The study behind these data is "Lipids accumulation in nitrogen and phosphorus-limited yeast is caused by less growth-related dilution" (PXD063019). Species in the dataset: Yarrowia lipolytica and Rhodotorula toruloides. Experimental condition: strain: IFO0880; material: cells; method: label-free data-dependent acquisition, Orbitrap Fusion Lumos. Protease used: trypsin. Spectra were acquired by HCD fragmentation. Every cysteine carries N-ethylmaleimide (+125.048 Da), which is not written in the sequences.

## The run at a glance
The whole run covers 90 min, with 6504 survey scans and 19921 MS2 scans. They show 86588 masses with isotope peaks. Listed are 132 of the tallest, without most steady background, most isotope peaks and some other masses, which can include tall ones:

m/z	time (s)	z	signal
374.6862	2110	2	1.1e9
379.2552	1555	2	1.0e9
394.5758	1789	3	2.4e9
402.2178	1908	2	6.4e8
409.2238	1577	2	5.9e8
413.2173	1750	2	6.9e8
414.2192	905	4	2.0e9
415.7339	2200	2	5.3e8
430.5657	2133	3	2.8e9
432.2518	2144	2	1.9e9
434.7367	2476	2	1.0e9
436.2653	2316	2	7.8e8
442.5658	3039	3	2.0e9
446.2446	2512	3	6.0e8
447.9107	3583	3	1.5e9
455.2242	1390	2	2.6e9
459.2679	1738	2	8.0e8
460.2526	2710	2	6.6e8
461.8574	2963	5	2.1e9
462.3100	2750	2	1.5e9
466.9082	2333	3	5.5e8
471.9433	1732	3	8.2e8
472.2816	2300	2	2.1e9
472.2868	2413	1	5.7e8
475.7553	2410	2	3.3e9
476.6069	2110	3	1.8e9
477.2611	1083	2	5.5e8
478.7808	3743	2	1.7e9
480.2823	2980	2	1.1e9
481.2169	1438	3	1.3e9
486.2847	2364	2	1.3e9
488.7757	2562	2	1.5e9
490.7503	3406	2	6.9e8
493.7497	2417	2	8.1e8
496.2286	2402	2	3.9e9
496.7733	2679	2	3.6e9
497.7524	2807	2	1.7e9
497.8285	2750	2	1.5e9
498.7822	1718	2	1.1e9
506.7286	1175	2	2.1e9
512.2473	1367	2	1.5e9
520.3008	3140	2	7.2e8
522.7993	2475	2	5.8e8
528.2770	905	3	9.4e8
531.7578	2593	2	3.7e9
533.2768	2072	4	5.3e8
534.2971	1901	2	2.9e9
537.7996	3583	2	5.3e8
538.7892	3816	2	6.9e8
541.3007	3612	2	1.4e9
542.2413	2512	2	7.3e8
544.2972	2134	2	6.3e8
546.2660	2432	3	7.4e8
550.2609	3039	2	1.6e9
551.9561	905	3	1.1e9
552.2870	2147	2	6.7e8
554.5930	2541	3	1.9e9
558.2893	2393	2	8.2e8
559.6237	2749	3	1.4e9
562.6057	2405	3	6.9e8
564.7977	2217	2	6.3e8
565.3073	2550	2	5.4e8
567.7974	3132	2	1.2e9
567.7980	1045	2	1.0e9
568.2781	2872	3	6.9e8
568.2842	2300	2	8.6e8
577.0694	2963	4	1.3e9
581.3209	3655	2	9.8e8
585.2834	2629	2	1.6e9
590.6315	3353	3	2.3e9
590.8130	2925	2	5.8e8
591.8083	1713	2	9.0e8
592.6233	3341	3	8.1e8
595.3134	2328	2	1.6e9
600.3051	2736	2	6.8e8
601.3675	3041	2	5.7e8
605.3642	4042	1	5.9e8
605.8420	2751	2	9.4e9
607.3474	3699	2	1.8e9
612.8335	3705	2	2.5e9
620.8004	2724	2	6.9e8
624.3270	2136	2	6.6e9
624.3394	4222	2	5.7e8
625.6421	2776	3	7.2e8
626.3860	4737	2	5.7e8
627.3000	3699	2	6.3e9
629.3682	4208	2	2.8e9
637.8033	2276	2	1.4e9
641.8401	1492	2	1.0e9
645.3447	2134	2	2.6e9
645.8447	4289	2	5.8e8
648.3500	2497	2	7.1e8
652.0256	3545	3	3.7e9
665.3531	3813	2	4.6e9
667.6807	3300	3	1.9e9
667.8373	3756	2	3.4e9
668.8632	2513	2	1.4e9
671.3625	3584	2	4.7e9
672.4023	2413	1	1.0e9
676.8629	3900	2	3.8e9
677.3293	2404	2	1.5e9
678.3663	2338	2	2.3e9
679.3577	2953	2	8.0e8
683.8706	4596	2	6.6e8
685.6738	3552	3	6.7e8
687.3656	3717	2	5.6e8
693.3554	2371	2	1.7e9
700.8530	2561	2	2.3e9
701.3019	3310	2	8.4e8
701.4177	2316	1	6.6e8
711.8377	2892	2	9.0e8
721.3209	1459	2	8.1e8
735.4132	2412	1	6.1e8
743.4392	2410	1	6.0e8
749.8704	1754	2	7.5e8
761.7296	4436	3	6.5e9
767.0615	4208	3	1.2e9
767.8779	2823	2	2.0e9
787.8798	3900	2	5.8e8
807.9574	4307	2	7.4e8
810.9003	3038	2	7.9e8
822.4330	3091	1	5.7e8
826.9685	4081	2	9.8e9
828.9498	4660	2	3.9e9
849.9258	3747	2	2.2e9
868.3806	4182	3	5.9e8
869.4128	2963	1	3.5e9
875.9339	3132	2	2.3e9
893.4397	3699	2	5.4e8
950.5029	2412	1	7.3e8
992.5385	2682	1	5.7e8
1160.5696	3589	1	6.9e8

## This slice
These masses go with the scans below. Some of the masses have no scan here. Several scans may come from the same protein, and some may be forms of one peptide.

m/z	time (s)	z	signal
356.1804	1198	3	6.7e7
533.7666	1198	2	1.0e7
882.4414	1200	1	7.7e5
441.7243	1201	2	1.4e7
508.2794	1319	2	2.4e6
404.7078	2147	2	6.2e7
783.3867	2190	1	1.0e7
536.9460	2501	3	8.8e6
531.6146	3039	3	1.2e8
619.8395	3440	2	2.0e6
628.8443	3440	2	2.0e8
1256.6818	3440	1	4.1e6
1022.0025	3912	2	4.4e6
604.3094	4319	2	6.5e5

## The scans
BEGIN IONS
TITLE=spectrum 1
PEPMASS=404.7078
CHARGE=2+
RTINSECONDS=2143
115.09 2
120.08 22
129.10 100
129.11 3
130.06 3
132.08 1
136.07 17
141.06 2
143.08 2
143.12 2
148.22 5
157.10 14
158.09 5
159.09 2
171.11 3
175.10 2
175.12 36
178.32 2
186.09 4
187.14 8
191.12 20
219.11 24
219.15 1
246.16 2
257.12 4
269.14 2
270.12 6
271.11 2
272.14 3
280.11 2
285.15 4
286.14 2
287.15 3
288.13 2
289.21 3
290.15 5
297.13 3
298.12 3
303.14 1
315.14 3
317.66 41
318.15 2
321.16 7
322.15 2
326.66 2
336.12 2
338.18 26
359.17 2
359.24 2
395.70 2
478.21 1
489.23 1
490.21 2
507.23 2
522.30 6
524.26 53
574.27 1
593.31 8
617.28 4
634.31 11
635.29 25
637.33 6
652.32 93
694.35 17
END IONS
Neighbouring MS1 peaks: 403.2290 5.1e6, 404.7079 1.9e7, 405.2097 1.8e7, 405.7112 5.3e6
Best candidate: VGAGWYR, 80%
Peak labels: [(175.12, "y1"), (338.18, "y2"), (524.26, "y3"), (652.32, "y5"), (326.66, "y5++"), (157.10, "b2"), (285.15, "b4"), (158.09, "y1-NH3"), (321.16, "y2-NH3"), (507.23, "y3-NH3"), (635.29, "y5-NH3"), (318.15, "y5-NH3++"), (129.10, "a2"), (395.70, "p-H2O++"), (186.09, "int. GAG"), (315.14, "int. AGW"), (478.21, "int. AGWY"), (129.11, "immonium R"), (136.07, "immonium Y"), (159.09, "immonium W")]

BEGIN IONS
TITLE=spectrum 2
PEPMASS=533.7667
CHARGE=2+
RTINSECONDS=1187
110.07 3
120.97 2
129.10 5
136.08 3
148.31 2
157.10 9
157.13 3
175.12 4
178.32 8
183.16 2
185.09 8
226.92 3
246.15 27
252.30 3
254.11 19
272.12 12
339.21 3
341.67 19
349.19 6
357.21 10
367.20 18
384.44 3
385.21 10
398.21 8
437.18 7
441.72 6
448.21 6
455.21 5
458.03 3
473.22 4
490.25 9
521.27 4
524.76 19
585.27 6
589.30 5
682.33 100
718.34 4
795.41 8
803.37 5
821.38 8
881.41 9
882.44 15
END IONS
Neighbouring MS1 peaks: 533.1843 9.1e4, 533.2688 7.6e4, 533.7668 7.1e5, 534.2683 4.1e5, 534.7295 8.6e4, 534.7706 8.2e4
Best candidate: SPSLPHSDAR, 99%
Peak labels: [(175.12, "y1"), (246.15, "y2"), (448.21, "y4"), (585.27, "y5"), (682.33, "y6"), (341.67, "y6++"), (795.41, "y7"), (398.21, "y7++"), (882.44, "y8"), (441.72, "y8++"), (490.25, "y9++"), (185.09, "b2"), (272.12, "b3"), (385.21, "b4"), (821.38, "b8"), (254.11, "b3-H2O"), (367.20, "b4-H2O"), (803.37, "b8-H2O"), (157.10, "a2"), (357.21, "a4"), (524.76, "p-H2O++"), (437.18, "int. PHSD"), (110.07, "immonium H")]

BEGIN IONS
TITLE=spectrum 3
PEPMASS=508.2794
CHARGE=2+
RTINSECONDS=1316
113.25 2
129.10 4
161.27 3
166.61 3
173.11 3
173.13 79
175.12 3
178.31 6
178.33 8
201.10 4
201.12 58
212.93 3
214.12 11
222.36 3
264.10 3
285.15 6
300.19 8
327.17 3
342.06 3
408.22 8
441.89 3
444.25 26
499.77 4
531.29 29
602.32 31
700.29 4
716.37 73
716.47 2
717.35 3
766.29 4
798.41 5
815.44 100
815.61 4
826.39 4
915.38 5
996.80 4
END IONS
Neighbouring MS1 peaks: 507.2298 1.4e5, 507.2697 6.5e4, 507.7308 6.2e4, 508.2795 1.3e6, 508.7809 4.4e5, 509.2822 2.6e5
Best candidate: TVVNASPATR, 99%
Peak labels: [(175.12, "y1"), (444.25, "y4"), (531.29, "y5"), (602.32, "y6"), (716.37, "y7"), (815.44, "y8"), (408.22, "y8++"), (201.12, "b2"), (300.19, "b3"), (798.41, "y8-NH3"), (173.13, "a2"), (499.77, "p-NH3++"), (214.12, "int. VN"), (285.15, "int. VNA")]

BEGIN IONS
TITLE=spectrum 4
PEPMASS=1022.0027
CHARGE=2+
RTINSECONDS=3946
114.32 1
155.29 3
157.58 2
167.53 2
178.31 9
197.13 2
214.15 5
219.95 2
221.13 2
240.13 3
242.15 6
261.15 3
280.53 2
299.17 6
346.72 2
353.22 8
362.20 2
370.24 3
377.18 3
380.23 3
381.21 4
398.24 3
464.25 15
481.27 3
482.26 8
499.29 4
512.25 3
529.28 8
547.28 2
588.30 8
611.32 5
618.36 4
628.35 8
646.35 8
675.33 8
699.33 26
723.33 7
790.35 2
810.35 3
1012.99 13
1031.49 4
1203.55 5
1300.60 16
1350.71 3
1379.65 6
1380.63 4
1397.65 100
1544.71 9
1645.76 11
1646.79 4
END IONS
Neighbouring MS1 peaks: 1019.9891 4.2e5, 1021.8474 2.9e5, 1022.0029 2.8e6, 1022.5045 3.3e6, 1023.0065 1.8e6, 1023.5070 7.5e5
Best candidate: QLGVTFPPGDQLDSPETNK, 99%
Peak labels: [(261.15, "y2"), (362.20, "y3"), (588.30, "y5"), (675.33, "y6"), (790.35, "y7"), (1031.49, "y9"), (1203.55, "y11"), (1300.60, "y12"), (1397.65, "y13"), (699.33, "y13++"), (1544.71, "y14"), (1645.76, "y15"), (242.15, "b2"), (299.17, "b3"), (398.24, "b4"), (499.29, "b5"), (646.35, "b6"), (1379.65, "y13-H2O"), (1380.63, "y13-NH3"), (380.23, "b4-H2O"), (381.21, "b4-NH3"), (481.27, "b5-H2O"), (482.26, "b5-NH3"), (628.35, "b6-H2O"), (214.15, "a2"), (370.24, "a4"), (618.36, "a6"), (1012.99, "p-H2O++")]

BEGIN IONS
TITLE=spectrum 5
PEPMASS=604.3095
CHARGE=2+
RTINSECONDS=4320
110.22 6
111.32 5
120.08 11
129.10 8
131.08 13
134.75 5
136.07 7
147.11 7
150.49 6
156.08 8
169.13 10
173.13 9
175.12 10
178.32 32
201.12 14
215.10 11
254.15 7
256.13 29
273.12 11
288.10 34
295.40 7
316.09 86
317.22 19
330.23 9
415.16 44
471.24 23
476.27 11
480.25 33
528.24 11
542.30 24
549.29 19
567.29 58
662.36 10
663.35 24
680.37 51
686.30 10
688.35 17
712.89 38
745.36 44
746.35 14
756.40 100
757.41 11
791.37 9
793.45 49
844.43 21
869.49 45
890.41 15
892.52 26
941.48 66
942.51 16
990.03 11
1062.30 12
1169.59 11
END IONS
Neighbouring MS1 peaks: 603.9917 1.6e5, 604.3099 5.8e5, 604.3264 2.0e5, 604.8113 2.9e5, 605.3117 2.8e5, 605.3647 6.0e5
Best candidate: SCVLLSPNLH, 99%
Peak labels: [(156.08, "y1"), (480.25, "y4"), (567.29, "y5"), (680.37, "y6"), (793.45, "y7"), (892.52, "y8"), (316.09, "b2"), (415.16, "b3"), (528.24, "b4"), (662.36, "y6-H2O"), (288.10, "a2")]

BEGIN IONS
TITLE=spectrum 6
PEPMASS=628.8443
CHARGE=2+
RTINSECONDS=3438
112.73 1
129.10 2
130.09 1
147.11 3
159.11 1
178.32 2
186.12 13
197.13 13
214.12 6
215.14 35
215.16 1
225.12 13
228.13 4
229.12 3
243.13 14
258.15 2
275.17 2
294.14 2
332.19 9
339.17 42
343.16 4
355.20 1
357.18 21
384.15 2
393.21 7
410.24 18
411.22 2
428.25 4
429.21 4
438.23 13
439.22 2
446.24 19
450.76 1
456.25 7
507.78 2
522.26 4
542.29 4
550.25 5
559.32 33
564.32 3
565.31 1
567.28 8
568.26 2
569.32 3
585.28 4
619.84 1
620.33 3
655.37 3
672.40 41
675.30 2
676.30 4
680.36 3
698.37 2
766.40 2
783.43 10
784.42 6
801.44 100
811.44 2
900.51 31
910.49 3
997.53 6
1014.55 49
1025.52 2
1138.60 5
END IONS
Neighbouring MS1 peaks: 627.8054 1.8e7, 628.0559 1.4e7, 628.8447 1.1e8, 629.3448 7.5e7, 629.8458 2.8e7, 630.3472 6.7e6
Best candidate: ELNVEILNGQK, 99%
Peak labels: [(147.11, "y1"), (275.17, "y2"), (332.19, "y3"), (446.24, "y4"), (559.32, "y5"), (672.40, "y6"), (801.44, "y7"), (900.51, "y8"), (450.76, "y8++"), (1014.55, "y9"), (507.78, "y9++"), (564.32, "y10++"), (243.13, "b2"), (357.18, "b3"), (456.25, "b4"), (585.28, "b5"), (698.37, "b6"), (129.10, "y1-H2O"), (130.09, "y1-NH3"), (258.15, "y2-NH3"), (429.21, "y4-NH3"), (542.29, "y5-NH3"), (655.37, "y6-NH3"), (783.43, "y7-H2O"), (784.42, "y7-NH3"), (997.53, "y9-NH3"), (225.12, "b2-H2O"), (339.17, "b3-H2O"), (438.23, "b4-H2O"), (439.22, "b4-NH3"), (567.28, "b5-H2O"), (568.26, "b5-NH3"), (680.36, "b6-H2O"), (215.14, "a2"), (428.25, "a4"), (619.84, "p-H2O++"), (620.33, "p-NH3++"), (186.12, "int. NV-CO"), (214.12, "int. NV"), (228.13, "int. LN"), (229.12, "int. VE"), (343.16, "int. NVE")]

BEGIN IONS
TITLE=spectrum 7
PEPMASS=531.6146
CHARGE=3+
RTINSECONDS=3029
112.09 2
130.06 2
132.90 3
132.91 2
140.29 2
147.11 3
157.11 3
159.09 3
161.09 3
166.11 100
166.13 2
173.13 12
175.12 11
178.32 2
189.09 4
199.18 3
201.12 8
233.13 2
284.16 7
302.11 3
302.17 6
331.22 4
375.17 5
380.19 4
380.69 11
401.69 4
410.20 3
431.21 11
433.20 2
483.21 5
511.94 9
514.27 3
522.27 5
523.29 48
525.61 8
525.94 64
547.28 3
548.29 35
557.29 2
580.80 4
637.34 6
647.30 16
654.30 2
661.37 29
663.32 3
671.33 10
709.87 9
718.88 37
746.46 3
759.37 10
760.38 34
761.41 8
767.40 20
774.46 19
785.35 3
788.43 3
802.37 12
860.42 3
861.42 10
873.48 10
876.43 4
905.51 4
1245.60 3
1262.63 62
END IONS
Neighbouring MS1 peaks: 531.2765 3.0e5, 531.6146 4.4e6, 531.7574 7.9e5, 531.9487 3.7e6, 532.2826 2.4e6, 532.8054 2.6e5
Best candidate: RYLDLIMNQDRR, 99%
Peak labels: [(175.12, "y1"), (331.22, "y2"), (166.11, "y2++"), (410.20, "y6++"), (523.29, "y8++"), (580.80, "y9++"), (637.34, "y10++"), (718.88, "y11++"), (548.29, "b4"), (661.37, "b5"), (774.46, "b6"), (905.51, "b7"), (1262.63, "b10"), (709.87, "b11++"), (157.11, "y1-H2O"), (557.29, "y4-NH3"), (671.33, "y5-NH3"), (802.37, "y6-NH3"), (401.69, "y6-NH3++"), (1245.60, "b10-NH3"), (746.46, "a6"), (525.61, "p-H2O+++"), (525.94, "p-NH3+++"), (112.09, "immonium R-NH3")]

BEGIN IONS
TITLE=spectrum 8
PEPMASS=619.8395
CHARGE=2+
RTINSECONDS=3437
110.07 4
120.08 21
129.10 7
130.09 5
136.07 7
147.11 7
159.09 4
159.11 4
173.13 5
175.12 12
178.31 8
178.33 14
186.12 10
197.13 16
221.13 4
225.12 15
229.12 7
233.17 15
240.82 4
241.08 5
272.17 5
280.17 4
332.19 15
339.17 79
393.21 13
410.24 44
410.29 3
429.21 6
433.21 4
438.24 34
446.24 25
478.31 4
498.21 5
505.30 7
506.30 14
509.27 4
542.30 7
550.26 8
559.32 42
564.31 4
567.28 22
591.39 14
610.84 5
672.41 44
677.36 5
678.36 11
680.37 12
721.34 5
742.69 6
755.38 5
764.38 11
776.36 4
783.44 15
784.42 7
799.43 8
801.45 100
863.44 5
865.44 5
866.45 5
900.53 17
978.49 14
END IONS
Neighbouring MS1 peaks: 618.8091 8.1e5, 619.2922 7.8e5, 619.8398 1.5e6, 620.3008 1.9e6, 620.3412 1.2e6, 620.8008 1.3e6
Relative to scan 6, the neutral mass is about 18.01 Da lighter. Shared peaks include scan 6's y1, y3, y4, y5, y6, y7 and y8. Moved by the same mass: that scan's b2 to 225.12, b3 to 339.17, b4 to 438.24, b5 to 567.28, b6 to 680.37.
Best candidate: [Glu->pyro-Glu]-ELNVEILNGQK, 75%
Peak labels: [(147.11, "y1"), (332.19, "y3"), (446.24, "y4"), (559.32, "y5"), (280.17, "y5++"), (672.41, "y6"), (801.45, "y7"), (900.53, "y8"), (225.12, "b2"), (339.17, "b3"), (438.24, "b4"), (567.28, "b5"), (680.37, "b6"), (129.10, "y1-H2O"), (130.09, "y1-NH3"), (429.21, "y4-NH3"), (542.30, "y5-NH3"), (783.44, "y7-H2O"), (784.42, "y7-NH3"), (550.26, "b5-NH3"), (197.13, "a2"), (410.24, "a4"), (610.84, "p-H2O++"), (229.12, "int. VE")]

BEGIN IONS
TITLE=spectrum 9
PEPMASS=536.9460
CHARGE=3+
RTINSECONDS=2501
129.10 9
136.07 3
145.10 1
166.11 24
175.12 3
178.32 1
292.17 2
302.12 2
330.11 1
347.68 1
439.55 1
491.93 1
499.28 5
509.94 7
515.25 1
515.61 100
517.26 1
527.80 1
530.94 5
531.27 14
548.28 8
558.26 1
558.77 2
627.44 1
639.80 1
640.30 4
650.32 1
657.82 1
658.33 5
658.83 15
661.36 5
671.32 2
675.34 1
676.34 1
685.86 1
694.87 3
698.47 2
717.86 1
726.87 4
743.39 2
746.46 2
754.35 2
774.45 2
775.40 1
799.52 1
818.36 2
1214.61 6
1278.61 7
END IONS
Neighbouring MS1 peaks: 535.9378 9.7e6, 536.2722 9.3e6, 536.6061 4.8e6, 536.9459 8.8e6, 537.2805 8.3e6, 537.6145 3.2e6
Compared with scan 7, the neutral mass is about 15.99 Da heavier. The peaks in common include that scan's b4, b5, b6, y1 and y2++. Moved by the same mass, divided by the ion's charge: scan 7's b10 to 1278.61, b11++ to 717.86, y8++ to 531.27, y11++ to 726.87.
Best candidate: RYLDLIM[Oxidation]NQDRR, 99%
Peak labels: [(175.12, "y1"), (166.11, "y2++"), (531.27, "y8++"), (726.87, "y11++"), (548.28, "b4"), (661.36, "b5"), (774.45, "b6"), (1278.61, "b10"), (717.86, "b11++"), (671.32, "y5-NH3"), (818.36, "y6-NH3"), (499.28, "y8-CH4SO++"), (694.87, "y11-CH4SO++"), (1214.61, "b10-CH4SO"), (746.46, "a6"), (515.61, "p-CH4SO+++"), (530.94, "p-H2O+++"), (136.07, "immonium Y")]

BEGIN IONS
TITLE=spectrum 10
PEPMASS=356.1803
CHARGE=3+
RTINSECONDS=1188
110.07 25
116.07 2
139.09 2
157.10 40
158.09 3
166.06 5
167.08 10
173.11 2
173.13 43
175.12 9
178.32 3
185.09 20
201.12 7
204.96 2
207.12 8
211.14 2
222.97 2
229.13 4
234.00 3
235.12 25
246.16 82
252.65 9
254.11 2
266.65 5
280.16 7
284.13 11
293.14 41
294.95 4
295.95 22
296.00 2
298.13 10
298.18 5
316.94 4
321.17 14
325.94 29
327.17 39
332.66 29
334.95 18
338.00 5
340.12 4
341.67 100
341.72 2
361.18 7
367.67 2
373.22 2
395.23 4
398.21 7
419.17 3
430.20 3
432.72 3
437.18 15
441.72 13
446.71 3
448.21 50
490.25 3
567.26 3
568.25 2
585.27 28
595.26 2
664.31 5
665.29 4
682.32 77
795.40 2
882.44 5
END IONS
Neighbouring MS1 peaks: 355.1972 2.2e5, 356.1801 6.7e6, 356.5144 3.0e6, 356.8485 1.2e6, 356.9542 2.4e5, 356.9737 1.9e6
The same neutral mass as scan 2, in a different charge state and at about the same time. Shared peaks include scan 2's y5, y6, y6++, y7, y7++, y8, y8++ and y9++.
Best candidate: SPSLPHSDAR, 99%
Peak labels: [(175.12, "y1"), (246.16, "y2"), (361.18, "y3"), (448.21, "y4"), (585.27, "y5"), (293.14, "y5++"), (682.32, "y6"), (341.67, "y6++"), (795.40, "y7"), (398.21, "y7++"), (882.44, "y8"), (441.72, "y8++"), (490.25, "y9++"), (327.17, "y9+++"), (185.09, "b2"), (446.71, "b9++"), (158.09, "y1-NH3"), (229.13, "y2-NH3"), (430.20, "y4-H2O"), (567.26, "y5-H2O"), (568.25, "y5-NH3"), (284.13, "y5-H2O++"), (664.31, "y6-H2O"), (665.29, "y6-NH3"), (332.66, "y6-H2O++"), (432.72, "y8-H2O++"), (167.08, "b2-H2O"), (254.11, "b3-H2O"), (157.10, "a2"), (173.13, "int. SL-CO"), (201.12, "int. SL"), (207.12, "int. PH-CO"), (211.14, "int. LP"), (235.12, "int. PH"), (280.16, "int. PSL-H2O"), (298.18, "int. PSL"), (340.12, "int. HSD"), (395.23, "int. PSLP"), (437.18, "int. PHSD"), (110.07, "immonium H")]

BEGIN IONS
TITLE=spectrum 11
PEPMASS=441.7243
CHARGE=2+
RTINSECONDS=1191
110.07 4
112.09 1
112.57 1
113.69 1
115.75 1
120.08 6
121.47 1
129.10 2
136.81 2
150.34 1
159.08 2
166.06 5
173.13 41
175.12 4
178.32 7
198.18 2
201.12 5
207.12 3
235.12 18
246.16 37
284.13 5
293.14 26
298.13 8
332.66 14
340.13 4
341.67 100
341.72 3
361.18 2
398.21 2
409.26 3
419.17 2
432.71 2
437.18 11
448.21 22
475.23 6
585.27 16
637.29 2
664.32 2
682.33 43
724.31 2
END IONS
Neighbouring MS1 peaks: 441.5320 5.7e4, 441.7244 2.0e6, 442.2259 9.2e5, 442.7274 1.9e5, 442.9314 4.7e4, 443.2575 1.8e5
Against scan 2, this peptide measures about 184.08 Da lighter. Recurring here: scan 2's y1, y2, y4, y5, y6, y6++ and y7++. Shifted by that mass: scan 2's b4 to 201.12 (b2 here), b8 to 637.29 (b6 here).
Best candidate: SLPHSDAR, 99%
Peak labels: [(175.12, "y1"), (246.16, "y2"), (361.18, "y3"), (448.21, "y4"), (585.27, "y5"), (293.14, "y5++"), (682.33, "y6"), (341.67, "y6++"), (398.21, "y7++"), (201.12, "b2"), (637.29, "b6"), (284.13, "y5-H2O++"), (664.32, "y6-H2O"), (332.66, "y6-H2O++"), (173.13, "a2"), (432.71, "p-H2O++"), (207.12, "int. PH-CO"), (235.12, "int. PH"), (340.13, "int. HSD"), (437.18, "int. PHSD"), (110.07, "immonium H"), (112.09, "immonium R-NH3")]

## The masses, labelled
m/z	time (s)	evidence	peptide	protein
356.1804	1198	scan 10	SPSLPHSDAR	RHTO0S13e00980g1_1 (A0A061B9Y5)
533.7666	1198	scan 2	SPSLPHSDAR	RHTO0S13e00980g1_1 (A0A061B9Y5)
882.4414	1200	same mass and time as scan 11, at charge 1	SLPHSDAR	RHTO0S13e00980g1_1 (A0A061B9Y5)
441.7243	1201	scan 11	SLPHSDAR	RHTO0S13e00980g1_1 (A0A061B9Y5)
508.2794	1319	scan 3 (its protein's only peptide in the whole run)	TVVNASPATR	Quinonprotein alcohol dehydrogenase-like superfamily (A0A2S9ZZ18) (rests on one peptide)
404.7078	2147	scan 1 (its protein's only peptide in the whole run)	VGAGWYR (uncertain)	non-specific serine/threonine protein kinase (A0A061B902), if the peptide is right (rests on one peptide)
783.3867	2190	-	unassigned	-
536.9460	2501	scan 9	RYLDLIM[Oxidation]NQDRR	Lysine--tRNA ligase (A0A0K3C937)
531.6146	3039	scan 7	RYLDLIMNQDRR	Lysine--tRNA ligase (A0A0K3C937)
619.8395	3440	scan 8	[Glu->pyro-Glu]-ELNVEILNGQK (uncertain)	RHTO0S13e00980g1_1 (A0A061B9Y5), if the peptide is right
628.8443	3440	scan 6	ELNVEILNGQK	RHTO0S13e00980g1_1 (A0A061B9Y5)
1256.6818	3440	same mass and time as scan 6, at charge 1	ELNVEILNGQK	RHTO0S13e00980g1_1 (A0A061B9Y5)
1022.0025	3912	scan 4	QLGVTFPPGDQLDSPETNK	Lysine--tRNA ligase (A0A0K3C937)
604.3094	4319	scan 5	SCVLLSPNLH	Lysine--tRNA ligase (A0A0K3C937)

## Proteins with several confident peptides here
- Scans 2, 6, 10 and 11: 3 peptides of RHTO0S13e00980g1_1 (RHTO0S_13e00980g, A0A061B9Y5). These scans cover residues 2-11 and 44-54 of its 250 residues. Scan 8 may belong here too.
- Scans 4, 5, 7 and 9: 3 peptides of Lysine--tRNA ligase (FGENESH: predicted gene_2.35, A0A0K3C937). These scans cover residues 256-265, 284-295 and 457-475 of its 653 residues.